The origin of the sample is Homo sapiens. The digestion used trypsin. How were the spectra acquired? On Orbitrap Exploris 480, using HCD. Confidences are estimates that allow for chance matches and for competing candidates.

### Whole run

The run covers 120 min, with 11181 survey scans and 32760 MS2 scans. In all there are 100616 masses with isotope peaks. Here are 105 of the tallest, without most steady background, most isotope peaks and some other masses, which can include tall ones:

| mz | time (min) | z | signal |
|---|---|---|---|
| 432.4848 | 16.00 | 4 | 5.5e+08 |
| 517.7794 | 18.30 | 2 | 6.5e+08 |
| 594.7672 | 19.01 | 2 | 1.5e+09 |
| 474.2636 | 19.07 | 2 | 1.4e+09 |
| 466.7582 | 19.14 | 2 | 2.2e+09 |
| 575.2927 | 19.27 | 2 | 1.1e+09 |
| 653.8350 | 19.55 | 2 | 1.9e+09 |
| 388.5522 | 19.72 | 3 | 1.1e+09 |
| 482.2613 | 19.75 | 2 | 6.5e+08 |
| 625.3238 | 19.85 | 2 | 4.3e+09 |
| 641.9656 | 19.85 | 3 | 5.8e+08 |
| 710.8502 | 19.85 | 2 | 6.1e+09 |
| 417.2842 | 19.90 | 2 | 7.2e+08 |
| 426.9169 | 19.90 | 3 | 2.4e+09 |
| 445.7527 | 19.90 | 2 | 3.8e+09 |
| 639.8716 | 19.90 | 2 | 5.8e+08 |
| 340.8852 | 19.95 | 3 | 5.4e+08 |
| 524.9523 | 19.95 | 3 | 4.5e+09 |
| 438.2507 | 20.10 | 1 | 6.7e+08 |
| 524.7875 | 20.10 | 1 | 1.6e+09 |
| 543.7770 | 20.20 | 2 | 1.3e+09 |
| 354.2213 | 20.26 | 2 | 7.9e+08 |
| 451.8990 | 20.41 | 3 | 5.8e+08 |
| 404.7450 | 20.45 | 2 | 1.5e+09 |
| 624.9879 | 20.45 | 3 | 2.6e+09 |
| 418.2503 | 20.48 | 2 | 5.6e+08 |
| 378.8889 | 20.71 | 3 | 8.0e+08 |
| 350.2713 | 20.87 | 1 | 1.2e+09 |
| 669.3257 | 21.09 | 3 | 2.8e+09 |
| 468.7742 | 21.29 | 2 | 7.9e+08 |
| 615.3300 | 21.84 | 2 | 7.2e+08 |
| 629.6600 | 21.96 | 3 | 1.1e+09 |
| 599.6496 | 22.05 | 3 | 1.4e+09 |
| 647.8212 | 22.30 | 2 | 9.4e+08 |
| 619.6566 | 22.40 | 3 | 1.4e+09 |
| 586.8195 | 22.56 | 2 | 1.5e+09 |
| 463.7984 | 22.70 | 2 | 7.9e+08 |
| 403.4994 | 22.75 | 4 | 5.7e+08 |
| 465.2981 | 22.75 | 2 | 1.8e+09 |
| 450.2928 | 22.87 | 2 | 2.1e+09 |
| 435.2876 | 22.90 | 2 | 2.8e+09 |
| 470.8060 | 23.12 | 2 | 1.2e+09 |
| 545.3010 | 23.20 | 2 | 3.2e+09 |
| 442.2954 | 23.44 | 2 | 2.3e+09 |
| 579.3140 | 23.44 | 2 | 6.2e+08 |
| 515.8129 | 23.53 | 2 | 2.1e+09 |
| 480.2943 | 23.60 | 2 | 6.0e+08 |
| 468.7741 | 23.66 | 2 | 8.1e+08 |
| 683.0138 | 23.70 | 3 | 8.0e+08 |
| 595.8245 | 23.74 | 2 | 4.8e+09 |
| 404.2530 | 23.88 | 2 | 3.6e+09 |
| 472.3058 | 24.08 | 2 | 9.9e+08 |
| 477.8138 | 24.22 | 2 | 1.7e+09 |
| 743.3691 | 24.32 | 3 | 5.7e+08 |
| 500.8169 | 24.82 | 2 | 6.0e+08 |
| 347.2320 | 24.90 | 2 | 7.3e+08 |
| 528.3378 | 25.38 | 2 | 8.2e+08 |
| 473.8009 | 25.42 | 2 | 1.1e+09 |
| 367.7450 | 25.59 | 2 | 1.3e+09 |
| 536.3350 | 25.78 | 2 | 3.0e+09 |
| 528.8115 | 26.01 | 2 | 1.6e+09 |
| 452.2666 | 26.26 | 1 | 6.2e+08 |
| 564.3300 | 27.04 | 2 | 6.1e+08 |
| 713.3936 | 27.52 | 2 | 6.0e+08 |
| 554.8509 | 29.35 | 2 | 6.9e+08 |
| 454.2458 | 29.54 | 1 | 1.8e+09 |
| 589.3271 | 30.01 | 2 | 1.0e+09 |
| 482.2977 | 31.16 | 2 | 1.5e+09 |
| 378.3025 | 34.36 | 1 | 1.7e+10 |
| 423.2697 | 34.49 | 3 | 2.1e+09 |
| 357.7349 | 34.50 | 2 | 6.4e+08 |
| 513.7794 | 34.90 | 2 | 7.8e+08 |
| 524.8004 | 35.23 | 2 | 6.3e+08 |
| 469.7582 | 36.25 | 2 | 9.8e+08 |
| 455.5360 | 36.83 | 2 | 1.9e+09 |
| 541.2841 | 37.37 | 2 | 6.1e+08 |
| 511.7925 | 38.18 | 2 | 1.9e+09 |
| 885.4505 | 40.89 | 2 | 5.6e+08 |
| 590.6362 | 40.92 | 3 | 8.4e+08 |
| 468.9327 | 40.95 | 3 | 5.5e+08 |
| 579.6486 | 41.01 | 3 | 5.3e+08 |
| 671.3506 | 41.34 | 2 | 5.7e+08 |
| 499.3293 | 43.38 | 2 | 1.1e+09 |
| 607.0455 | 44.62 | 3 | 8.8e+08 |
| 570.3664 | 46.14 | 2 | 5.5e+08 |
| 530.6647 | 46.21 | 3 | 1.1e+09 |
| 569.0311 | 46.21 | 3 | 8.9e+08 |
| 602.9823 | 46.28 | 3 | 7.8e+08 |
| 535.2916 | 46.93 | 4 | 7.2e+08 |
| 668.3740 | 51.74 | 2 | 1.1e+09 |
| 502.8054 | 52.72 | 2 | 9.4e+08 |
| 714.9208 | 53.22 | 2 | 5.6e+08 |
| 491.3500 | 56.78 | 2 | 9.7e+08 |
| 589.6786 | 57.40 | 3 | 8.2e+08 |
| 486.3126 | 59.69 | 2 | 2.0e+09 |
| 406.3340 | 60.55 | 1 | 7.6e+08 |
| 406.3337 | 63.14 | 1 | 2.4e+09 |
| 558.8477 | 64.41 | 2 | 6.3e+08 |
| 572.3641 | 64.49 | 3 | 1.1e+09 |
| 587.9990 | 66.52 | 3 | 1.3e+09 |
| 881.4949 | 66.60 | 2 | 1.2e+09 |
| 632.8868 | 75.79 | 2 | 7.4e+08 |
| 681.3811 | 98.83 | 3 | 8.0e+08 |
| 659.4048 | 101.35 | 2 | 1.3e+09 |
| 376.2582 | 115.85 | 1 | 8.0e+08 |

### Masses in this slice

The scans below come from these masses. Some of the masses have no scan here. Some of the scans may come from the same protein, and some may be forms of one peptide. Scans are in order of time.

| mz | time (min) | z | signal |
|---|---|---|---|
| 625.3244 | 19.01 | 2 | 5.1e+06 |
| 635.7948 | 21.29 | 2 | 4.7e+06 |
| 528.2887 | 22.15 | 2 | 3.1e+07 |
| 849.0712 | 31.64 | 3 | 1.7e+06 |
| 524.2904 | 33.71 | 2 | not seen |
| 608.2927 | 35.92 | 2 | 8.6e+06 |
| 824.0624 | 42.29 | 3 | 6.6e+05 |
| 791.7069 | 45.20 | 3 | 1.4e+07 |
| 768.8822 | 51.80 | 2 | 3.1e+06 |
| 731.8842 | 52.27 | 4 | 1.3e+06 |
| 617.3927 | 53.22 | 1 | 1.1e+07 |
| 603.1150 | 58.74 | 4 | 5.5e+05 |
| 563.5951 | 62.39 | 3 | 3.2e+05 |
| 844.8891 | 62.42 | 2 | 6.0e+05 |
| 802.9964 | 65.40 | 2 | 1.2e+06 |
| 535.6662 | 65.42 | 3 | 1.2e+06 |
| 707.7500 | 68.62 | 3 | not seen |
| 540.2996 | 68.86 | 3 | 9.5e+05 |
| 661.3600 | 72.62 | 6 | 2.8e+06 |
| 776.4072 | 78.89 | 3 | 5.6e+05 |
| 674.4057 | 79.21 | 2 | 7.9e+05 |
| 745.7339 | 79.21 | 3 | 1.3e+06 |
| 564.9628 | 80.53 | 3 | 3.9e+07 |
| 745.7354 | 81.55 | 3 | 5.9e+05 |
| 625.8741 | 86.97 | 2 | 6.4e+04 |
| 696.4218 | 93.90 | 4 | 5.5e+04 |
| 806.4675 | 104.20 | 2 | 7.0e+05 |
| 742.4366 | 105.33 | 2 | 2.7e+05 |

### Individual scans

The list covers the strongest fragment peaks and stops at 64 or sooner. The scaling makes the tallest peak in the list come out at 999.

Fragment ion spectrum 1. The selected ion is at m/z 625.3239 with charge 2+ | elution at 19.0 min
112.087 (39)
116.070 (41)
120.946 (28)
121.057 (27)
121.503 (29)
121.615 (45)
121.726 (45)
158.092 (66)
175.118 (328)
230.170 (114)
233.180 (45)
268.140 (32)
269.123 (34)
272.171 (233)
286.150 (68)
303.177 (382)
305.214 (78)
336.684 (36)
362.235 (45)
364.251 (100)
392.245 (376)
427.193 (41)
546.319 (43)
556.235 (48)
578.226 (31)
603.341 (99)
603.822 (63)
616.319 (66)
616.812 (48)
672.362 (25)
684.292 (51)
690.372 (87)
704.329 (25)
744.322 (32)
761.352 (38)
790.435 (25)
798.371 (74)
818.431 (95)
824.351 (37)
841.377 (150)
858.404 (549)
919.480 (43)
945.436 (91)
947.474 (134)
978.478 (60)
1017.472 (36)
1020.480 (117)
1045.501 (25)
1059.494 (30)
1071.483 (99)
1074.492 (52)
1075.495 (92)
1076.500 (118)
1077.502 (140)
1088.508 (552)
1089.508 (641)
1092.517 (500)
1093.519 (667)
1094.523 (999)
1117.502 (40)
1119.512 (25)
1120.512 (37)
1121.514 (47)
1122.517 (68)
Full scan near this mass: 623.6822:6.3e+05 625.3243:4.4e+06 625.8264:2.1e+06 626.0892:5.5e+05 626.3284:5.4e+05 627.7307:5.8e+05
Sequences that fit:
1) (tmtpro)-SPGGSQEQR (confidence 99%)
Assigned peaks:
ion	m/z
imm(R-NH3)	112.087
y(1)-NH3	158.092
y(1)	175.118
y(2)-NH3	286.150
y(2)	303.177
tag ion	305.214
a(1)	364.251
b(1)	392.245
int(PGGSQ)	427.193
b(3)	546.319
int(PGGSQE)	556.235
b(4)	603.341
p-H2O 2+	616.319
p-NH3 2+	616.812
b(5)-H2O	672.362
b(5)	690.372
y(6)	704.329
y(7)-NH3	744.322
y(7)	761.352
a(6)	790.435
b(6)	818.431
y(8)-NH3	841.377
y(8)	858.404
a(7)	919.480
b(7)	947.474

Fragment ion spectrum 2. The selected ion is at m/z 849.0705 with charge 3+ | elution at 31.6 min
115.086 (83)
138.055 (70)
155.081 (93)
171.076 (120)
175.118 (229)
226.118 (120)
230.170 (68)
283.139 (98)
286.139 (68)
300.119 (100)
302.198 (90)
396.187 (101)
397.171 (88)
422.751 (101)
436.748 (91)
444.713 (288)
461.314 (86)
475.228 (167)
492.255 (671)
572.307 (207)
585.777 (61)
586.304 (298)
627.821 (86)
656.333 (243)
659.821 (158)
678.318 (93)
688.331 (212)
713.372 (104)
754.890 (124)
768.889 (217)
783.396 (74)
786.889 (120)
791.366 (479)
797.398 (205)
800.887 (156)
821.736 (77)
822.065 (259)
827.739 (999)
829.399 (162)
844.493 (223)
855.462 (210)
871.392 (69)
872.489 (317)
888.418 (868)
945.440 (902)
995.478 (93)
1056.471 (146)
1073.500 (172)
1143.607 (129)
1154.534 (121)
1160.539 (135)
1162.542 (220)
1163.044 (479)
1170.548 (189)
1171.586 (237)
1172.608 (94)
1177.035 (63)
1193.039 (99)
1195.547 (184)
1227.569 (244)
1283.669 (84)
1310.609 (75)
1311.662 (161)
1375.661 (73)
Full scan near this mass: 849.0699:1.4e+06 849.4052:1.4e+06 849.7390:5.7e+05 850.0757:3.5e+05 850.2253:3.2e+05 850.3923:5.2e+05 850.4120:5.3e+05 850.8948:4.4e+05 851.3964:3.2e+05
Sequences that fit:
1) (tmtpro)-RGP(ox)P(ox)GAP(ox)GEM(ox)GPQGPP(ox)GEP(ox)GFR (confidence 70%)
Assigned peaks:
ion	m/z
int(GP)	155.081
int(GP(ox))	171.076
y(1)	175.118
int(PQ)	226.118
int(GPQ)	283.139
int(P(ox)GE)	300.119
y(7) 2+	396.187
int(PP(ox)GE)	397.171
b(6) 2+	436.748
y(8) 2+	444.713
b(1)	461.314
y(4)-NH3	475.228
y(4)	492.255
y(11) 2+	585.777
b(9) 2+	586.304
b(10) 2+	659.821
y(6)	678.318
b(11) 2+	688.331
y(7)	791.366
b(13) 2+	800.887
p-CH4SO 3+	827.739
b(14) 2+	829.399
a(6)	844.493
b(6)-NH3	855.462
y(8)-NH3	871.392
b(6)	872.489
y(8)	888.418
y(9)	945.440
y(10)-NH3	1056.471
y(10)	1073.500
y(11)	1170.548
b(21)-H2O 2+	1177.035
y(12)	1227.569
y(13)-CH4SO	1310.609
b(11)-CH4SO	1311.662
b(11)	1375.661

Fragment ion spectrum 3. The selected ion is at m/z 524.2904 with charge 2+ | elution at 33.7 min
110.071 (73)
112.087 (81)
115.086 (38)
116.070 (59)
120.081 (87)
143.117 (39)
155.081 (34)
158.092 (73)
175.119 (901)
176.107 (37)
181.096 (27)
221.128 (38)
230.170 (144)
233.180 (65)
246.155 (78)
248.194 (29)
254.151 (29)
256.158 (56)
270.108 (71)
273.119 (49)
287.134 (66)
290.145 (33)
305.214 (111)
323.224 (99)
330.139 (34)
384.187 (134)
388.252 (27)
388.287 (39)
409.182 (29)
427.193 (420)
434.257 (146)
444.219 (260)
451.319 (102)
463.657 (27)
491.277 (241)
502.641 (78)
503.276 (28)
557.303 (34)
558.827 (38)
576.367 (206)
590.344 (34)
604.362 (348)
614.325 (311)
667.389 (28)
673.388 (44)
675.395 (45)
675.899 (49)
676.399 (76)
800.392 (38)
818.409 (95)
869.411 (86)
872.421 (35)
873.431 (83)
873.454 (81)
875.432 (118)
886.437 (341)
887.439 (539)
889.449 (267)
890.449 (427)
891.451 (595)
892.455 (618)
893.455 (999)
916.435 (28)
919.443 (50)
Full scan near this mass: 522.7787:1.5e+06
Sequences that fit:
1) (tmtpro)-EGLPGDR (confidence 90%)
Assigned peaks:
ion	m/z
imm(R-NH3)	112.087
y(1)-NH3	158.092
y(1)	175.119
int(PGD)	270.108
y(2)-NH3	273.119
y(2)	290.145
tag ion	305.214
y(3)-NH3	330.139
y(4)-NH3	427.193
b(1)	434.257
y(4)	444.219
b(2)	491.277
y(5)	557.303
a(3)	576.367
b(3)	604.362
y(6)	614.325
b(6)	873.454

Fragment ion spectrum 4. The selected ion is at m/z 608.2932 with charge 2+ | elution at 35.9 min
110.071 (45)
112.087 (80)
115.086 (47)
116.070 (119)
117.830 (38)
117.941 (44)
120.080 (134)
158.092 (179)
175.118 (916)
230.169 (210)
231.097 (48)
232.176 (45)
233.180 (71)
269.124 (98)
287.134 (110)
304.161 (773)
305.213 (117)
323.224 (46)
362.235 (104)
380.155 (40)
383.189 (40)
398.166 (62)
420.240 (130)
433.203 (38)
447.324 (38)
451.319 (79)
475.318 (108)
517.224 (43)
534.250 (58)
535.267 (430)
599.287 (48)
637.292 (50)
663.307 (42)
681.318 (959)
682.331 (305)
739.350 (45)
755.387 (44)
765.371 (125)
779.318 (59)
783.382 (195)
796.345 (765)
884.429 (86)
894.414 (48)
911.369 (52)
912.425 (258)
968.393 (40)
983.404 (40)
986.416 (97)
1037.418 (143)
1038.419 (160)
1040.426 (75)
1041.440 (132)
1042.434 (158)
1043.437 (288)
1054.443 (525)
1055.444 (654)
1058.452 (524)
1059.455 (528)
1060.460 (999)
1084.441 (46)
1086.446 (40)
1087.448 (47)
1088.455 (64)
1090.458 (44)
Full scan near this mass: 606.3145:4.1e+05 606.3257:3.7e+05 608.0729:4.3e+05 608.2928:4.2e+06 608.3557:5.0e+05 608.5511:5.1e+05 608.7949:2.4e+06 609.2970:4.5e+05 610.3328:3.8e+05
Sequences that fit:
1) (tmtpro)-DDFTEER (confidence 99%)
Assigned peaks:
ion	m/z
imm(R-NH3)	112.087
imm(F)	120.080
y(1)-NH3	158.092
y(1)	175.118
int(TE)	231.097
y(2)-NH3	287.134
y(2)	304.161
tag ion	305.213
b(1)	420.240
y(3)	433.203
y(4)-NH3	517.224
y(4)	534.250
b(2)	535.267
p-H2O 2+	599.287
y(5)-H2O	663.307
y(5)	681.318
b(3)	682.331
a(4)	755.387
b(4)-H2O	765.371
y(6)-NH3	779.318
b(4)	783.382
y(6)	796.345
a(5)	884.429
b(5)-H2O	894.414
b(5)	912.425

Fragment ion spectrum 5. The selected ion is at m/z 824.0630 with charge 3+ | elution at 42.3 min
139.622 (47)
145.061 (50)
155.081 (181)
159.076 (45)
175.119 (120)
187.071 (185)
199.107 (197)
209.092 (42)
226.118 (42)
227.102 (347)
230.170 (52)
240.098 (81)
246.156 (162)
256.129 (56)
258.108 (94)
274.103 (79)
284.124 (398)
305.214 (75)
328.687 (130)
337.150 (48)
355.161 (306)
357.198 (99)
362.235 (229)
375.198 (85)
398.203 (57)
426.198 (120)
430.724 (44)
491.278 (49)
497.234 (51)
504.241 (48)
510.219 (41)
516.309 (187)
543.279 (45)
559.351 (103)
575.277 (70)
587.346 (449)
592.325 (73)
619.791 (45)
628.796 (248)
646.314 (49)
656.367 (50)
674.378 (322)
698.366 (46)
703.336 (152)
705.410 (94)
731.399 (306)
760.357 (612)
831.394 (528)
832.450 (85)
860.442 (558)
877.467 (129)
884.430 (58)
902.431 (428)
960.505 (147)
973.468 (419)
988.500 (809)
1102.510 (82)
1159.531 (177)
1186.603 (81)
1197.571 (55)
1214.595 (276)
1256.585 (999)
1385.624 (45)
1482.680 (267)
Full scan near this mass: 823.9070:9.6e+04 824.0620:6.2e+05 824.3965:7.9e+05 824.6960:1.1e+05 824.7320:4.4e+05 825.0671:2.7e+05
Sequences that fit:
1) (tmtpro)-GPGASGEQPEPGEAAAGGAAEEAR (confidence 99%)
Assigned peaks:
ion	m/z
int(SG)	145.061
int(PG)	155.081
int(AS)	159.076
y(1)	175.119
int(GE)	187.071
int(PE-CO)	199.107
int(PE-H2O)	209.092
int(QP)	226.118
int(PE)	227.102
int(EQ-H2O)	240.098
y(2)	246.156
int(EQ)	258.108
int(SGE)	274.103
int(EPG)	284.124
tag ion	305.214
int(EQP-H2O)	337.150
int(EQP)	355.161
b(1)	362.235
y(3)	375.198
int(PGEAA)	426.198
int(PGEAAA)	497.234
y(4)	504.241
int(PEPGE)	510.219
b(3)	516.309
a(4)	559.351
y(5)	575.277
b(4)	587.346
y(14)-H2O 2+	619.791
y(14) 2+	628.796
y(6)	646.314
b(5)-H2O	656.367
b(5)	674.378
y(7)	703.336
b(6)	731.399
y(8)	760.357
y(9)	831.394
a(7)	832.450
b(7)	860.442
y(10)	902.431
a(8)	960.505
y(11)	973.468
b(8)	988.500
y(12)	1102.510
y(13)	1159.531
a(10)	1186.603
b(10)-NH3	1197.571
b(10)	1214.595
y(14)	1256.585
y(15)	1385.624
y(16)	1482.680

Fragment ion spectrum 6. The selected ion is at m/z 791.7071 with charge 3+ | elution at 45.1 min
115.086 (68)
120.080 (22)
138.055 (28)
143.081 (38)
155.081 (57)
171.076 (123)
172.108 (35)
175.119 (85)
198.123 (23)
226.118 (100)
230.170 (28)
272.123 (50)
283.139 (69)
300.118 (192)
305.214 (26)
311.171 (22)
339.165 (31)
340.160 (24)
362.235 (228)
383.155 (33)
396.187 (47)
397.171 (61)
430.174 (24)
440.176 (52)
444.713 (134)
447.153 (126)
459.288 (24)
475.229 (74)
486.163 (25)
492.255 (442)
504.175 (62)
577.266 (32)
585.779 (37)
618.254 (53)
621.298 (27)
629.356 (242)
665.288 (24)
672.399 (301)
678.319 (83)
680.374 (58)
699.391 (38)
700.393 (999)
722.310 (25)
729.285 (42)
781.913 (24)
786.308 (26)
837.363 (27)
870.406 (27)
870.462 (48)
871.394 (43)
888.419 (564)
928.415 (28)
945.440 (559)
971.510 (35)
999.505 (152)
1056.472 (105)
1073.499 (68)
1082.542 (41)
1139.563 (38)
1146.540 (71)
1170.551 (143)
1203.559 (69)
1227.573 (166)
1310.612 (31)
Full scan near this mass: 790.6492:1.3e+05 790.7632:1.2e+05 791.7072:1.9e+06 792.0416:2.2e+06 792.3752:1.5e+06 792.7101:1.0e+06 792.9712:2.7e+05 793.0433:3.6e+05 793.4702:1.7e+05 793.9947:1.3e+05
Sequences that fit:
1) (tmtpro)-GPP(ox)GAP(ox)GEM(ox)GPQGPP(ox)GEP(ox)GFR (confidence 70%)
Assigned peaks:
ion	m/z
imm(F)	120.080
int(P(ox)G-CO)	143.081
int(GP)	155.081
int(P(ox)G)	171.076
y(1)	175.119
int(PQ-CO)	198.123
int(PQ)	226.118
int(GPQ)	283.139
int(P(ox)GE)	300.118
tag ion	305.214
int(PP(ox)GA)	339.165
int(GPQG)	340.160
b(1)	362.235
y(7) 2+	396.187
int(PP(ox)GE)	397.171
int(M(ox)GPQ)	430.174
y(8) 2+	444.713
int(P(ox)GEM(ox))	447.153
b(2)	459.288
y(4)-NH3	475.229
y(4)	492.255
int(P(ox)GEM(ox)G)	504.175
y(11)-NH3 2+	577.266
y(11) 2+	585.779
y(5)	621.298
b(4)	629.356
a(5)	672.399
y(6)	678.319
b(5)	700.393
y(16) 2+	837.363
y(8)-H2O	870.406
b(7)	870.462
y(8)-NH3	871.394
y(8)	888.419
y(9)-NH3	928.415
y(9)	945.440
a(8)	971.510
b(8)	999.505
y(10)-NH3	1056.472
y(10)	1073.499
b(9)-CH4SO	1082.542
b(10)-CH4SO	1139.563
b(9)	1146.540
y(11)	1170.551
b(10)	1203.559
y(12)	1227.573
y(13)-CH4SO	1310.612

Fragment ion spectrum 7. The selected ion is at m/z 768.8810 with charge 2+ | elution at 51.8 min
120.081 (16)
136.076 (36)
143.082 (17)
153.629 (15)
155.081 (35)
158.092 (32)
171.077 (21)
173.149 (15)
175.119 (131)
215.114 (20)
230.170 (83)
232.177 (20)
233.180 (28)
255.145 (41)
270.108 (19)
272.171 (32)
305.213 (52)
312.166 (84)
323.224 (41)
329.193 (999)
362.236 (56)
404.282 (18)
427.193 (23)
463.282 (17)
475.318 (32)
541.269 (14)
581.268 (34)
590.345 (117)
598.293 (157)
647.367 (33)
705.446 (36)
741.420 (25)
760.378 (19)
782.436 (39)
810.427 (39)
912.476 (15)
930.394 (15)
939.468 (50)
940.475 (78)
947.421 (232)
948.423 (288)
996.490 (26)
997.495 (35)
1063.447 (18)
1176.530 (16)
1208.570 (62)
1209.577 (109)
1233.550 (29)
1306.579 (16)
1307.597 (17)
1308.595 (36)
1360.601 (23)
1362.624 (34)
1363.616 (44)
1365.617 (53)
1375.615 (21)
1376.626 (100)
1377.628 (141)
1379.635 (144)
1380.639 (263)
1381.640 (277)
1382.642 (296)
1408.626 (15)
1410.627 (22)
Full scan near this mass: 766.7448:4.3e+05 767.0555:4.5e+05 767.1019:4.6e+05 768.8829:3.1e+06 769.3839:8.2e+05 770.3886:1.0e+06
Sequences that fit:
1) (tmtpro)-GLDGYQ(deam)GPDGPR (confidence 99%)
Assigned peaks:
ion	m/z
imm(Y)	136.076
int(GP)	155.081
y(1)-NH3	158.092
y(1)	175.119
y(2)-NH3	255.145
int(GPD)	270.108
y(2)	272.171
tag ion	305.213
y(3)-NH3	312.166
y(3)	329.193
b(1)	362.236
y(4)-NH3	427.193
b(2)	475.318
y(5)	541.269
y(6)-NH3	581.268
b(3)	590.345
y(6)	598.293
b(4)	647.367
p-NH3 2+	760.378
a(5)	782.436
b(5)	810.427
y(9)-NH3	930.394
b(6)	939.468
y(9)	947.421
b(7)	996.490
b(9)	1208.570

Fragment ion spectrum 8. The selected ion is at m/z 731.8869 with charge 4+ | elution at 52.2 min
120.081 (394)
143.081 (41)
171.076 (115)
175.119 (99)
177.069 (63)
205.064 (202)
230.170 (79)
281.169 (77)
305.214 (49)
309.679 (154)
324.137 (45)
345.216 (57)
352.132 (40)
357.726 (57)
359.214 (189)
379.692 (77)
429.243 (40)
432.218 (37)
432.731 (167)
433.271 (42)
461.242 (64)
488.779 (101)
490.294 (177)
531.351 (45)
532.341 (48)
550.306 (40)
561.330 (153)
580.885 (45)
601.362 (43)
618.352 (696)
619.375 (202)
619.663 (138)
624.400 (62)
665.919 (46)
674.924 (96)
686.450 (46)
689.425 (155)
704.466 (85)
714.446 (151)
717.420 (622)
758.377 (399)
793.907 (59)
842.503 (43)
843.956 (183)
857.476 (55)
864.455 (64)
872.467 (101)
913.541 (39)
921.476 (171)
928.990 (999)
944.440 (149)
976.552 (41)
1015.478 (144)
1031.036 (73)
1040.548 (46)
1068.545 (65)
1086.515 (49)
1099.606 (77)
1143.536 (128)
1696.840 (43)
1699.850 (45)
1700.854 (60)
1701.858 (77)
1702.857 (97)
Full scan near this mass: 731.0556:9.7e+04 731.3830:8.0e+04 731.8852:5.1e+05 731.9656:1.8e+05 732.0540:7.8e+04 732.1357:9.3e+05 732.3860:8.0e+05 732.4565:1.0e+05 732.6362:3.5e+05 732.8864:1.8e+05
Sequences that fit: unidentified

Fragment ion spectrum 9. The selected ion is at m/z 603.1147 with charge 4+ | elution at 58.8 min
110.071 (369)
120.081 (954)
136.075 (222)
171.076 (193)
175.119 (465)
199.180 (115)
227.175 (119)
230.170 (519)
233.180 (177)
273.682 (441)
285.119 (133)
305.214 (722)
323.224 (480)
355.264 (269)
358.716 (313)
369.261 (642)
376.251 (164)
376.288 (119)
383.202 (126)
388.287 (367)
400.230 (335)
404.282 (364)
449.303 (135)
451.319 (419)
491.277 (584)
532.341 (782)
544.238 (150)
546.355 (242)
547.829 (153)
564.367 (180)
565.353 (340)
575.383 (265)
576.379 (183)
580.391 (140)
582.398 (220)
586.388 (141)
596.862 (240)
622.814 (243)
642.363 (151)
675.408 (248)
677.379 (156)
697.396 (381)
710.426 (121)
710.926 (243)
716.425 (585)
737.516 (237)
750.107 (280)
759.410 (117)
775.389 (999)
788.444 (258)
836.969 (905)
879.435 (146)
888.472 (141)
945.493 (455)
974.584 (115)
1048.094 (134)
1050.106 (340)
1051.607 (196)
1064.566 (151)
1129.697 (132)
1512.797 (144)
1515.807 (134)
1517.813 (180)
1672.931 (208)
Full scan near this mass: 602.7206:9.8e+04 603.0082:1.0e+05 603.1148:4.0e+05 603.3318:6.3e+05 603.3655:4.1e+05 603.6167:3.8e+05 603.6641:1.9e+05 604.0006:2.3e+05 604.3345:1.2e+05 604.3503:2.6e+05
Sequences that fit:
1) (tmtpro)-K(tmtpro)PPFSDK(tmtpro)PSIPAGR (confidence 90%)
Assigned peaks:
ion	m/z
imm(F)	120.081
y(1)	175.119
tag ion	305.214
b(1) 2+	369.261
y(4)-NH3	383.202
y(4)	400.230
int(PPFSD)	544.238
y(8) 2+	565.353
y(7)	697.396
b(1)	737.516
y(12) 2+	788.444
y(13) 2+	836.969
y(8)	1129.697
y(13)	1672.931

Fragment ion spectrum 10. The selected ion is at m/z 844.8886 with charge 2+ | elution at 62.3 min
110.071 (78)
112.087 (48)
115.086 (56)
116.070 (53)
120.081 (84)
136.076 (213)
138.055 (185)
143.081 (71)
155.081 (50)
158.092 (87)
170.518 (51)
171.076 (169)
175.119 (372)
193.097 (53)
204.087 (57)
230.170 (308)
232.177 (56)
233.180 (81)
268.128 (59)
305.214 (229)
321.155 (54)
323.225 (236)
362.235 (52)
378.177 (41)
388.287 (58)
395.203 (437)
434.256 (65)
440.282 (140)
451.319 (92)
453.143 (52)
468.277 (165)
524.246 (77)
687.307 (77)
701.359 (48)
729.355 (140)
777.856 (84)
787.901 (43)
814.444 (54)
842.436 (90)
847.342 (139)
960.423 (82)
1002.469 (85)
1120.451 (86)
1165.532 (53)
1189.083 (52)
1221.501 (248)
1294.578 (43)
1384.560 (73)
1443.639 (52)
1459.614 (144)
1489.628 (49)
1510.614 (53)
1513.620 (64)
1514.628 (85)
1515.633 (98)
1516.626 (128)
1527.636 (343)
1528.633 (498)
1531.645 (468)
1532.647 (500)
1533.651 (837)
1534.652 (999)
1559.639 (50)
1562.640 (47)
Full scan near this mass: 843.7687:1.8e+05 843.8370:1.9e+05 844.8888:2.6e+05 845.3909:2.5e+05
Sequences that fit:
1) (tmtpro)-YTC(cam)IC(cam)YEGYR (confidence 99%)
Assigned peaks:
ion	m/z
imm(R-NH3)	112.087
imm(Y)	136.076
y(1)-NH3	158.092
y(1)	175.119
tag ion	305.214
y(2)-NH3	321.155
y(3)-NH3	378.177
y(3)	395.203
a(1)	440.282
int(C(cam)YE)	453.143
b(1)	468.277
y(4)	524.246
y(5)	687.307
a(3)	701.359
b(3)	729.355
a(4)	814.444
b(4)	842.436
y(6)	847.342
y(7)	960.423
b(5)	1002.469
y(8)	1120.451
b(6)	1165.532
y(9)	1221.501
b(7)	1294.578

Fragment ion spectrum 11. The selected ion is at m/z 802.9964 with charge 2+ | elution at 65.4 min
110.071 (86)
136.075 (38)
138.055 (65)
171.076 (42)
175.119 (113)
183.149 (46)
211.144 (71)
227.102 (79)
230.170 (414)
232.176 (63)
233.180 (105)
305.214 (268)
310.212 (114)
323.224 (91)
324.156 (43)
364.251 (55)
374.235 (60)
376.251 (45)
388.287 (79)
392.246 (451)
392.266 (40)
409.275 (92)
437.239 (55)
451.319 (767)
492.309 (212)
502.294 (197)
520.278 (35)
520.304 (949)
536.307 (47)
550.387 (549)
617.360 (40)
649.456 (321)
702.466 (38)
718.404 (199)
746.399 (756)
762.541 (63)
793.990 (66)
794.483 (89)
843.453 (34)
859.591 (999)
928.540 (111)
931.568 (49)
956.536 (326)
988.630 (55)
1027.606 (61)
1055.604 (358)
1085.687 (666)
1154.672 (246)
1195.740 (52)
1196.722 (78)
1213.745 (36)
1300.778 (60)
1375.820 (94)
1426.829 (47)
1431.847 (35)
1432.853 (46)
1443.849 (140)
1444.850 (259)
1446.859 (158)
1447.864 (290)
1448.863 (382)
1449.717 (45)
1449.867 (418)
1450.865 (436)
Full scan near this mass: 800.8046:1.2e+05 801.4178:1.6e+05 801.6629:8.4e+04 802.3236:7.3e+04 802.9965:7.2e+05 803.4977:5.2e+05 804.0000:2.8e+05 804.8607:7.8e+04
Sequences that fit:
1) (tmtpro)-SQPEPLVVK(tmtpro) (confidence 99%)
Assigned peaks:
ion	m/z
int(PL-CO)	183.149
int(PL)	211.144
int(PE)	227.102
tag ion	305.214
int(PLV)	310.212
int(PEP)	324.156
a(1)	364.251
b(1)	392.246
int(PEPL)	437.239
y(1)	451.319
a(2)	492.309
b(2)-H2O	502.294
b(2)	520.304
int(PEPLV)	536.307
y(2)	550.387
b(3)	617.360
y(3)	649.456
a(4)	718.404
b(4)	746.399
y(4)	762.541
p-H2O 2+	793.990
p-NH3 2+	794.483
b(5)	843.453
y(5)	859.591
a(6)	928.540
b(6)	956.536
y(6)	988.630
a(7)	1027.606
b(7)	1055.604
y(7)	1085.687
b(8)	1154.672
y(8)-H2O	1195.740
y(8)-NH3	1196.722
y(8)	1213.745

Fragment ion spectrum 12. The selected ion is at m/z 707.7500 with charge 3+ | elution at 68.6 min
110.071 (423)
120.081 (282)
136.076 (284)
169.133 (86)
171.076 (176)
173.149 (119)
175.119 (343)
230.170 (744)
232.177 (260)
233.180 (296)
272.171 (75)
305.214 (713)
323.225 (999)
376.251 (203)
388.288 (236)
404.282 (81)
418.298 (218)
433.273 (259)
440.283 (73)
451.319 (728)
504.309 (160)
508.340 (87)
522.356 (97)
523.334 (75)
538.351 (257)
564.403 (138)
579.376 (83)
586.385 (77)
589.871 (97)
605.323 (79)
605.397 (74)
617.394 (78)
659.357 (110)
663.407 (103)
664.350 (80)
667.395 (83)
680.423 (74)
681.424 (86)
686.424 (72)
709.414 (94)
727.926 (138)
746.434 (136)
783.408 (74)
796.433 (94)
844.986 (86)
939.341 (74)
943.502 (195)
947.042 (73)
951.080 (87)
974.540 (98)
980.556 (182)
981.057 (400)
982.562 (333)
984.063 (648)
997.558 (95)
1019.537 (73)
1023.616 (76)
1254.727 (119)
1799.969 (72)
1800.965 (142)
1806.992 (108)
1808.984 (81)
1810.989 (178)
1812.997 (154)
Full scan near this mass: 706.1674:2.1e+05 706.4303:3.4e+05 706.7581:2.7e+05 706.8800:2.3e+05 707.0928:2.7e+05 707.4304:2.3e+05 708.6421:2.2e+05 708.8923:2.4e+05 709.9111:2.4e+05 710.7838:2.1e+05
Sequences that fit:
1) (tmtpro)-QALEK(tmtpro)FEESK(tmtpro) (confidence 99%)
Assigned peaks:
ion	m/z
imm(F)	120.081
tag ion	305.214
b(1)	433.273
y(1)	451.319
b(2)	504.309
y(2)	538.351
b(5) 2+	589.871
b(3)	617.394
b(6) 2+	663.407
y(3)	667.395
int(EK(tmtpro)F)	709.414
b(7) 2+	727.926
b(4)	746.434
y(4)	796.433
y(9) 2+	844.986
y(5)	943.502

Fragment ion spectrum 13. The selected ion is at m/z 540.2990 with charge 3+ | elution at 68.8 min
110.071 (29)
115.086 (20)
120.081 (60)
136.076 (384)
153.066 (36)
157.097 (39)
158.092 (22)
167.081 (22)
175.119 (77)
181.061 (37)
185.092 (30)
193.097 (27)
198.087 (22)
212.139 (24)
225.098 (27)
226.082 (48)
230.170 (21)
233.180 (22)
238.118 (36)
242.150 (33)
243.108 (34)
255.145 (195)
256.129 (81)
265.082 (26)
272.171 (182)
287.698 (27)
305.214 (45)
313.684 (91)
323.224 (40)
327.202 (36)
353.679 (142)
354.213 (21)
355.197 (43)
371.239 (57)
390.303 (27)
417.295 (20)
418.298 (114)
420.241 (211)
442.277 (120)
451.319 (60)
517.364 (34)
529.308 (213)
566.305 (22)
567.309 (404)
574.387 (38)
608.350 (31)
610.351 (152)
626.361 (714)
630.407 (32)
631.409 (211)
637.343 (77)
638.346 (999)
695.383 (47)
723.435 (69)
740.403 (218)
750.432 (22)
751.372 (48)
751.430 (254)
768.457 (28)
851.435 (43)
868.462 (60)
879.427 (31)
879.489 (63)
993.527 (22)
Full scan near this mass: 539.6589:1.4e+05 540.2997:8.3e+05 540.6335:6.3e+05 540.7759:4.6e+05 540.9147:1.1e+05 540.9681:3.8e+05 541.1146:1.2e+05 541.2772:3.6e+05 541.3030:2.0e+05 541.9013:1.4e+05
Sequences that fit:
1) (tmtpro)-DFALQNPSAVPR (confidence 99%)
Assigned peaks:
ion	m/z
imm(F)	120.081
int(PS-CO)	157.097
y(1)-NH3	158.092
int(PS-H2O)	167.081
y(1)	175.119
int(PS)	185.092
int(PSA-H2O)	238.118
int(LQ)	242.150
int(QN)	243.108
y(2)-NH3	255.145
int(PSA)	256.129
y(2)	272.171
tag ion	305.214
y(6) 2+	313.684
y(3)-NH3	354.213
int(PSAV)	355.197
y(3)	371.239
b(1)	420.241
y(4)	442.277
y(5)	529.308
b(2)	567.309
y(6)-H2O	608.350
a(3)	610.351
y(6)	626.361
b(3)	638.346
a(4)	723.435
y(7)	740.403
b(4)	751.430
y(8)-NH3	851.435
y(8)	868.462
b(5)	879.489
b(6)	993.527

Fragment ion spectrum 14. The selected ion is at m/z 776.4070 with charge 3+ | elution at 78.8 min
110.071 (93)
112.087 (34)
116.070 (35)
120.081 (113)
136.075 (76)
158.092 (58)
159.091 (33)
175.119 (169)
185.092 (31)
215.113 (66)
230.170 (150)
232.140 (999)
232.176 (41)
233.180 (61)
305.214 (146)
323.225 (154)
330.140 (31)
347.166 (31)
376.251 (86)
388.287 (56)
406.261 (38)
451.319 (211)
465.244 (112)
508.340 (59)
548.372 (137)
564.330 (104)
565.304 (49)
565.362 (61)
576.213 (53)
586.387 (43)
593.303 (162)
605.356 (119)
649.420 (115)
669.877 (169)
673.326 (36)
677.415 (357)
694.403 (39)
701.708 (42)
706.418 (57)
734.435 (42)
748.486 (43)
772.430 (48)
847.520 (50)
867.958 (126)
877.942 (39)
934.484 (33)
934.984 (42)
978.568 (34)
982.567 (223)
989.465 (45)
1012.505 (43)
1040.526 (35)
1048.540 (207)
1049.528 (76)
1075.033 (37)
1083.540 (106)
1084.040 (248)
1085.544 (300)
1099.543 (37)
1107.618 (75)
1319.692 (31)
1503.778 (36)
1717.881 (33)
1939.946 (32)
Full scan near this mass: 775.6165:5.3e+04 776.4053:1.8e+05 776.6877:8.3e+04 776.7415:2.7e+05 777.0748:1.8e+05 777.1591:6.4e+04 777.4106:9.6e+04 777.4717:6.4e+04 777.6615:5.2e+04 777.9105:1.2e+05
Sequences that fit:
1) (tmtpro)-C(cam)QPSPDEARPLQALLDGR (confidence 99%)
Assigned peaks:
ion	m/z
imm(R-NH3)	112.087
y(1)-NH3	158.092
y(1)	175.119
int(PS)	185.092
y(2)-NH3	215.113
y(2)	232.140
tag ion	305.214
y(3)-NH3	330.140
y(3)	347.166
b(1)	465.244
a(2)	565.304
b(2)	593.303
y(11) 2+	605.356
y(12) 2+	669.877
b(9) 2+	673.326
y(7)	772.430
y(16) 2+	867.958
b(13) 2+	877.942
b(14) 2+	934.484
b(14) 2+ iso1	934.984
y(9)	982.567
b(6)	989.465
b(16) 2+	1048.540
y(16)-NH3	1717.881

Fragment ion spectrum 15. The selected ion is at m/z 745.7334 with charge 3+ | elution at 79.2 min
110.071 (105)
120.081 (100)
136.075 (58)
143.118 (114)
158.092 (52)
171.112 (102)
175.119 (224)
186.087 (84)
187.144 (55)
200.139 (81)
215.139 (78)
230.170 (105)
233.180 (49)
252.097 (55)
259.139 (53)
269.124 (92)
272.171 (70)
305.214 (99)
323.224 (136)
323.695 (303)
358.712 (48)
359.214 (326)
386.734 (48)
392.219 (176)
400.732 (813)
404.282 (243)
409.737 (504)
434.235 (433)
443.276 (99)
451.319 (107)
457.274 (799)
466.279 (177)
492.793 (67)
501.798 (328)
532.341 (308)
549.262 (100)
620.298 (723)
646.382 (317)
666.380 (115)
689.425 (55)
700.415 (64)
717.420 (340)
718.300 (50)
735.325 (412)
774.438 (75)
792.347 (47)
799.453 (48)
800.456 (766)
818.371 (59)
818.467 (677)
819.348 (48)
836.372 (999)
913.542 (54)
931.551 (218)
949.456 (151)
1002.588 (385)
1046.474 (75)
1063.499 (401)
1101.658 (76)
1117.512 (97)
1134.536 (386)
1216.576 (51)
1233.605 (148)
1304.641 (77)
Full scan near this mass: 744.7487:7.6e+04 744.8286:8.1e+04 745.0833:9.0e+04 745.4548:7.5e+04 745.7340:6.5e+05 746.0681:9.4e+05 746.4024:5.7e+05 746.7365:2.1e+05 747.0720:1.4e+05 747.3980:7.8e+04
Sequences that fit:
1) (tmtpro)-VQNATLAVANITN(deam)ADSATR (confidence 99%)
Assigned peaks:
ion	m/z
int(AV-CO)	143.118
y(1)-NH3	158.092
int(AV)	171.112
y(1)	175.119
int(NA)	186.087
int(TL-CO)	187.144
int(TL)	215.139
y(2)-NH3	259.139
tag ion	305.214
b(1)	404.282
y(4)	434.235
b(2)	532.341
y(5)	549.262
y(6)	620.298
b(3)	646.382
a(4)	689.425
b(4)	717.420
y(7)-NH3	718.300
y(7)	735.325
b(5)-H2O	800.456
b(5)	818.467
y(8)-NH3	819.348
y(8)	836.372
b(6)-H2O	913.542
b(6)	931.551
y(9)	949.456
b(7)	1002.588
y(10)-NH3	1046.474
y(10)	1063.499
b(8)	1101.658
y(11)-NH3	1117.512
y(11)	1134.536
y(12)-NH3	1216.576
y(12)	1233.605
y(13)	1304.641

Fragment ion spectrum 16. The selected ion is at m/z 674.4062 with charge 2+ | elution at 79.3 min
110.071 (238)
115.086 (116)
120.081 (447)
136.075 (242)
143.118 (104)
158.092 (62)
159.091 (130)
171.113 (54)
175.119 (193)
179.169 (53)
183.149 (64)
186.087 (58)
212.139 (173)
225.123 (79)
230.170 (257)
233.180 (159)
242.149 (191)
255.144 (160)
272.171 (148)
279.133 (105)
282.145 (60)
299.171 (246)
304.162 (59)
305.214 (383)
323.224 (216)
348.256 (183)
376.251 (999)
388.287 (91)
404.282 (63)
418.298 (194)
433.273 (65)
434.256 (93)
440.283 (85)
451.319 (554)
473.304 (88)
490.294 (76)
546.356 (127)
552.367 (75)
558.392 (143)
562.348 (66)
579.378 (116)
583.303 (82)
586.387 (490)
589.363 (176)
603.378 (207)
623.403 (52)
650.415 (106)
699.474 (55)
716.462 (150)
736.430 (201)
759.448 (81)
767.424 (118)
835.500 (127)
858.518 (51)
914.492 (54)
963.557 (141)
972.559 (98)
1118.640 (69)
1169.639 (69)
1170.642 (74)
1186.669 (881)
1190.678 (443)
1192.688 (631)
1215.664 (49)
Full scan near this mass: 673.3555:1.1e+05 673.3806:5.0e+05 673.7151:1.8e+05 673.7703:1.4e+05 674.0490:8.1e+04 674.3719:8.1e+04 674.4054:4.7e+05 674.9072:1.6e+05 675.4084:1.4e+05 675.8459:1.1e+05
Sequences that fit:
1) (tmtpro)-ANVFVQLPR (confidence 99%)
Assigned peaks:
ion	m/z
imm(F)	120.081
y(1)-NH3	158.092
y(1)	175.119
y(2)-NH3	255.144
y(2)	272.171
tag ion	305.214
a(1)	348.256
b(1)	376.251
b(2)	490.294
b(3)	589.363
b(4)	736.430
y(6)	759.448
b(5)	835.500
y(7)	858.518
b(6)	963.557
y(8)	972.559

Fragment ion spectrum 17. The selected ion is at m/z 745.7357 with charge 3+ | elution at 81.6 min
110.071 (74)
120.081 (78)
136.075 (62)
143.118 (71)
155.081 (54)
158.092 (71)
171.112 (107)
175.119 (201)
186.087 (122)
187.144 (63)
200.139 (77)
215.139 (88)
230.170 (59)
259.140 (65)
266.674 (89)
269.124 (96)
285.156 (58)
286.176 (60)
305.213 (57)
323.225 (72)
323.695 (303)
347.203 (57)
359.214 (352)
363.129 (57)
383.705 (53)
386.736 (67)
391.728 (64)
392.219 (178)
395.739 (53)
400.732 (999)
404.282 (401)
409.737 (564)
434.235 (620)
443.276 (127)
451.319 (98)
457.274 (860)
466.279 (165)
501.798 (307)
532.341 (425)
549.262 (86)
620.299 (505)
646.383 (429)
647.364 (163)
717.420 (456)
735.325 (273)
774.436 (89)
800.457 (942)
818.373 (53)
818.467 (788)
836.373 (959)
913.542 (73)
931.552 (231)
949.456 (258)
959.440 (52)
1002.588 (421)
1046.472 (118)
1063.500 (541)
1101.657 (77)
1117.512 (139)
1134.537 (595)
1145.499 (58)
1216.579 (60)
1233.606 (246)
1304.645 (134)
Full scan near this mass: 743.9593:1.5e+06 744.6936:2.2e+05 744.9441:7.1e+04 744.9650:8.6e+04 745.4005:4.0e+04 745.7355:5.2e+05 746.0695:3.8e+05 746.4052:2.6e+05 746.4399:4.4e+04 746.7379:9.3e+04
The same precursor as scan 15, but 2 min later. Recurring here: that scan's y(6), y(7), y(8), y(9), y(10), y(11), y(12) and y(13).
Sequences that fit:
1) (tmtpro)-VQNATLAVANITN(deam)ADSATR (confidence 99%)
Assigned peaks:
ion	m/z
int(AV-CO)	143.118
y(1)-NH3	158.092
int(AV)	171.112
y(1)	175.119
int(NA)	186.087
int(TL-CO)	187.144
int(TL)	215.139
y(2)-NH3	259.140
int(VAN)	285.156
int(ATL)	286.176
tag ion	305.213
y(3)	347.203
b(1)	404.282
y(4)	434.235
b(2)	532.341
y(5)	549.262
y(6)	620.299
b(3)	646.383
b(4)	717.420
y(7)	735.325
b(5)-H2O	800.457
b(5)	818.467
y(8)	836.373
b(6)-H2O	913.542
b(6)	931.552
y(9)	949.456
b(7)	1002.588
y(10)-NH3	1046.472
y(10)	1063.500
b(8)	1101.657
y(11)-NH3	1117.512
y(11)	1134.537
y(12)-NH3	1216.579
y(12)	1233.606
y(13)	1304.645

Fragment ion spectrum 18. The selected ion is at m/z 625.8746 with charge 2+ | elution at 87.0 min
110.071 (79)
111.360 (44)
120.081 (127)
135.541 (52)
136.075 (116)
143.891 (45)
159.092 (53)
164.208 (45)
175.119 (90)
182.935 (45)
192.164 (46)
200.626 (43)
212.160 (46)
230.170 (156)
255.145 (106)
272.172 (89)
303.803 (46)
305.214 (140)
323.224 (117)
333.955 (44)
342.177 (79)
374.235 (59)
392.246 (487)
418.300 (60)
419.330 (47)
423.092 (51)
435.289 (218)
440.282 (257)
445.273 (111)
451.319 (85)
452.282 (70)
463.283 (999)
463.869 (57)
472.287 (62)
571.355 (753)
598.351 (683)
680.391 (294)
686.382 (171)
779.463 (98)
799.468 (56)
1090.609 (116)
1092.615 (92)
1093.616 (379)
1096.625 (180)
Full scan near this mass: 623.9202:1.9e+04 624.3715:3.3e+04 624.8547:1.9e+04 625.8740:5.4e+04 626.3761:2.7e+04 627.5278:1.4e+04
Sequences that fit:
1) (tmtpro)-FLN(deam)VLSPR (confidence 99%)
Assigned peaks:
ion	m/z
imm(F)	120.081
y(1)	175.119
y(2)-NH3	255.145
y(2)	272.172
tag ion	305.214
y(3)-NH3	342.177
b(1)	452.282
y(4)	472.287
y(5)	571.355
b(3)	680.391
y(6)	686.382
b(4)	779.463
y(7)	799.468

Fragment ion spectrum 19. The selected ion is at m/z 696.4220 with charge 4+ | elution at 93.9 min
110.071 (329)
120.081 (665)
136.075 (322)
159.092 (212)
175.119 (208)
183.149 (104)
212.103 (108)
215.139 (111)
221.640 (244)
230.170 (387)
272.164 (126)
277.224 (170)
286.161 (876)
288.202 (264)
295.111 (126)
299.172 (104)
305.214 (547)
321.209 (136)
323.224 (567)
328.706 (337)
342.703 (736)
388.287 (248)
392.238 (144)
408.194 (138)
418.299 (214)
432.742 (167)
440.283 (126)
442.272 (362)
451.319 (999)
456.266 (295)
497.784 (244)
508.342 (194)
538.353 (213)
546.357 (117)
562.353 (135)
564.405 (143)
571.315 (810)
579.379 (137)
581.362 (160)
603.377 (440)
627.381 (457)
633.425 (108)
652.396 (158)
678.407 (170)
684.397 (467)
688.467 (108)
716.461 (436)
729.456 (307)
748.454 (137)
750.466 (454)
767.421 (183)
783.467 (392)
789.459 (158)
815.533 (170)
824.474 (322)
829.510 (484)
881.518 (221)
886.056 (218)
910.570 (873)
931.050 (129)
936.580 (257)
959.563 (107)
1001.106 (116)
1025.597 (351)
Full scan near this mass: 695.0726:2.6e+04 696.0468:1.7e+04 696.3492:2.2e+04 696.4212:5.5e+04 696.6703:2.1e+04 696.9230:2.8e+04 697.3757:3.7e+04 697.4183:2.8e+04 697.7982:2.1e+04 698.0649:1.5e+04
Sequences that fit:
1) (tmtpro)-HEIVQTLSLK(tmtpro)DGLIPLEIR (confidence 99%)
Assigned peaks:
ion	m/z
imm(H)	110.071
y(1)	175.119
int(TL)	215.139
b(1) 2+	221.640
b(2) 2+	286.161
y(2)	288.202
tag ion	305.214
b(3) 2+	342.703
b(4) 2+	392.238
b(1)	442.272
b(5) 2+	456.266
b(6)-H2O 2+	497.784
b(2)	571.315
y(5)	627.381
int(SLK(tmtpro))	633.425
b(3)	684.397
y(10) 2+	729.456
int(SLK(tmtpro)D)	748.454
b(4)	783.467
y(12) 2+	829.510
y(13) 2+	886.056
y(8)	910.570
y(14) 2+	936.580
y(9)	1025.597

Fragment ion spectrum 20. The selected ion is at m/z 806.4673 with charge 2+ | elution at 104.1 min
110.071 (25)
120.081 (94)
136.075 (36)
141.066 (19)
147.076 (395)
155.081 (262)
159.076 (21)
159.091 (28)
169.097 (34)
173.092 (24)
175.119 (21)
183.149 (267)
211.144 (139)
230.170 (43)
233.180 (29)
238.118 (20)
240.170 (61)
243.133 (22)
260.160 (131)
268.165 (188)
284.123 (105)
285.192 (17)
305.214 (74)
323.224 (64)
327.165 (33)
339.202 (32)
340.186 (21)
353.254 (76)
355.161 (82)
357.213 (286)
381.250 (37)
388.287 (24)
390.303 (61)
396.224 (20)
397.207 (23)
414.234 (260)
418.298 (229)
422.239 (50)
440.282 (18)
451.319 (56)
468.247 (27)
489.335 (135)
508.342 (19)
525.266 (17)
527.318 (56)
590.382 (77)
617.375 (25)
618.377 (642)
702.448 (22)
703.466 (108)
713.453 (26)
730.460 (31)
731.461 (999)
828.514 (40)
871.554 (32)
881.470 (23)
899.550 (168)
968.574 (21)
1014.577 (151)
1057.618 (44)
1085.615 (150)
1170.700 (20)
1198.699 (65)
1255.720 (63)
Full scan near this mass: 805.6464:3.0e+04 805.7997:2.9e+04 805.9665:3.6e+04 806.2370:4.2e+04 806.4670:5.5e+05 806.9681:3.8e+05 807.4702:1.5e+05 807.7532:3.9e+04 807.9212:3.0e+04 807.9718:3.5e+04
Sequences that fit:
1) (tmtpro)-LAELPADALGPLQ (confidence 99%)
Assigned peaks:
ion	m/z
y(1)	147.076
int(GP)	155.081
int(PA)	169.097
int(LP-CO)	183.149
int(LP)	211.144
y(2)-NH3	243.133
y(2)	260.160
int(LGP)	268.165
int(PAD)	284.123
tag ion	305.214
y(3)-H2O	339.202
y(3)-NH3	340.186
int(PADA)	355.161
y(3)	357.213
int(LGPL)	381.250
a(1)	390.303
y(4)-H2O	396.224
y(4)-NH3	397.207
y(4)	414.234
b(1)	418.298
int(PADAL)	468.247
b(2)	489.335
int(PADALG)	525.266
y(5)	527.318
a(3)	590.382
b(3)	618.377
a(4)	703.466
b(4)-H2O	713.453
b(4)	731.461
b(5)	828.514
a(6)	871.554
y(9)	881.470
b(6)	899.550
b(7)	1014.577
a(8)	1057.618
b(8)	1085.615
a(9)	1170.700
b(9)	1198.699
b(10)	1255.720

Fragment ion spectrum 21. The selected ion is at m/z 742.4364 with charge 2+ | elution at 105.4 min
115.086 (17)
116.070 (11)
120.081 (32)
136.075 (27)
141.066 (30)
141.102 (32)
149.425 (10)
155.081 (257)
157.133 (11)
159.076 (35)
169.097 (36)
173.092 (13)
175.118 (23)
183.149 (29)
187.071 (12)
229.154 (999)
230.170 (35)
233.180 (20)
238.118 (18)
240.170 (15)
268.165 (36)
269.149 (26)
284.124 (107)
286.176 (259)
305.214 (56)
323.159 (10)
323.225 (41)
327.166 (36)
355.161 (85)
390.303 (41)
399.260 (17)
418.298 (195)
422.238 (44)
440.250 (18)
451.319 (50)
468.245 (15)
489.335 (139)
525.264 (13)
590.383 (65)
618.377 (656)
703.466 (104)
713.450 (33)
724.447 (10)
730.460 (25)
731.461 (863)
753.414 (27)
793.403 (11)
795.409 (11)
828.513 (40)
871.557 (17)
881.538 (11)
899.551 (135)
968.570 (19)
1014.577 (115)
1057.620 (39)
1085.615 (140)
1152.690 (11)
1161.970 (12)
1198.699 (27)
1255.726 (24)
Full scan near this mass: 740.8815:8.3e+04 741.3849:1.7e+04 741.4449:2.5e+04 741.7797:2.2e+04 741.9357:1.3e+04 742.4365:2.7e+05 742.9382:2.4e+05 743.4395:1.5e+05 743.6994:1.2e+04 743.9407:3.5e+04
Relative to scan 20, this peptide measures about 128.06 Da lighter. The peaks in common include that scan's b(3), b(4), b(5), b(6), b(7), b(8), b(9) and b(10). Moved by the same mass: that scan's y(3) to 229.154 (y(2) here), y(4) to 286.176 (y(3) here), y(5) to 399.260 (y(4) here), y(9) to 753.414 (y(8) here).
Sequences that fit:
1) (tmtpro)-LAELPADALGPL (confidence 99%)
Assigned peaks:
ion	m/z
int(PA-CO)	141.102
int(GP)	155.081
int(AD-CO)	159.076
int(PA)	169.097
int(AD)	187.071
y(2)	229.154
y(3)-H2O	268.165
int(PAD)	284.124
y(3)	286.176
tag ion	305.214
int(PADA)	355.161
a(1)	390.303
y(4)	399.260
b(1)	418.298
int(PADAL)	468.245
b(2)	489.335
int(PADALG)	525.264
a(3)	590.383
b(3)	618.377
a(4)	703.466
b(4)-H2O	713.450
b(4)	731.461
y(8)	753.414
b(5)	828.513
a(6)	871.557
b(6)-H2O	881.538
b(6)	899.551
b(7)	1014.577
a(8)	1057.620
b(8)	1085.615
b(9)	1198.699
b(10)	1255.726

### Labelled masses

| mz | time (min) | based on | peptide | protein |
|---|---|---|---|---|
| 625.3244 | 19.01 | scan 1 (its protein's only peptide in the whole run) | (tmtpro)-SPGGSQEQR | PDGFB (rests on one peptide) |
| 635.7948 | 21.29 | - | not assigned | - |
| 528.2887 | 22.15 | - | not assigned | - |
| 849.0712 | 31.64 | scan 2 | (tmtpro)-RGP(ox)P(ox)GAP(ox)GEM(ox)GPQGPP(ox)GEP(ox)GFR (uncertain) | COL4A2, if the peptide is right |
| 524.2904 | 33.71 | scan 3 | (tmtpro)-EGLPGDR | COL4A2 |
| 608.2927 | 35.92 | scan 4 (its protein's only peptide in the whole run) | (tmtpro)-DDFTEER | SDHB (rests on one peptide) |
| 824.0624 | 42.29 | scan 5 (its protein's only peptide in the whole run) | (tmtpro)-GPGASGEQPEPGEAAAGGAAEEAR | ACBD3 (rests on one peptide) |
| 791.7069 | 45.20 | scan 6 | (tmtpro)-GPP(ox)GAP(ox)GEM(ox)GPQGPP(ox)GEP(ox)GFR (uncertain) | COL4A2, if the peptide is right |
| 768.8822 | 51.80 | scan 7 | (tmtpro)-GLDGYQ(deam)GPDGPR | COL4A2 |
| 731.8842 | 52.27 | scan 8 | not assigned | - |
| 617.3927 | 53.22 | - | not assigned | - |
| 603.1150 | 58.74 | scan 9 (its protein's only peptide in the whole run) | (tmtpro)-K(tmtpro)PPFSDK(tmtpro)PSIPAGR | LCP2 (rests on one peptide) |
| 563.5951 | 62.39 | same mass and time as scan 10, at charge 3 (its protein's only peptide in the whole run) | (tmtpro)-YTC(cam)IC(cam)YEGYR | LTBP1 (rests on one peptide) |
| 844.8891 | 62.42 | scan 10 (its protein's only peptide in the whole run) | (tmtpro)-YTC(cam)IC(cam)YEGYR | LTBP1 (rests on one peptide) |
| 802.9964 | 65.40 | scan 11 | (tmtpro)-SQPEPLVVK(tmtpro) | SELENBP1 |
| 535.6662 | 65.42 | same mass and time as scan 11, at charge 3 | (tmtpro)-SQPEPLVVK(tmtpro) | SELENBP1 |
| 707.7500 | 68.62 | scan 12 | (tmtpro)-QALEK(tmtpro)FEESK(tmtpro) | SH3GL1 |
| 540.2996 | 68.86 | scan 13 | (tmtpro)-DFALQNPSAVPR | IGFALS |
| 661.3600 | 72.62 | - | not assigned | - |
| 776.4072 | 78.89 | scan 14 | (tmtpro)-C(cam)QPSPDEARPLQALLDGR | IGFBP3 |
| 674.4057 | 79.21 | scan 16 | (tmtpro)-ANVFVQLPR | IGFALS |
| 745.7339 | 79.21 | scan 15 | (tmtpro)-VQNATLAVANITN(deam)ADSATR | STOM |
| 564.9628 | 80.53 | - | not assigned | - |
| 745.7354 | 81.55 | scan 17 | (tmtpro)-VQNATLAVANITN(deam)ADSATR | STOM |
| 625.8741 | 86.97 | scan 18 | (tmtpro)-FLN(deam)VLSPR | IGFBP3 |
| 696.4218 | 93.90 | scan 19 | (tmtpro)-HEIVQTLSLK(tmtpro)DGLIPLEIR | SELENBP1 |
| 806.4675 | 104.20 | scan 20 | (tmtpro)-LAELPADALGPLQ | IGFALS |
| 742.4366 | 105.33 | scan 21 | (tmtpro)-LAELPADALGPL | IGFALS |

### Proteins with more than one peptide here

- Scans 3 and 7: 2 peptides of Collagen alpha-2(IV) chain (COL4A2, P08572). These scans cover residues 323-334 and 862-868 of its 1712 residues. Scans 2 and 6 may belong here too.
- Scans 11 and 19: 2 peptides of Methanethiol oxidase (SELENBP1, Q13228). These scans cover residues 236-254 and 371-379 of its 472 residues.
- Scans 13, 16, 20 and 21: 4 peptides of Insulin-like growth factor-binding protein complex acid labile subunit (IGFALS, P35858). These scans cover residues 235-243, 470-482 and 549-560 of its 605 residues.
- Scans 14 and 18: 2 peptides of Insulin-like growth factor-binding protein 3 (IGFBP3, P17936). These scans cover residues 94-111 and 226-233 of its 291 residues.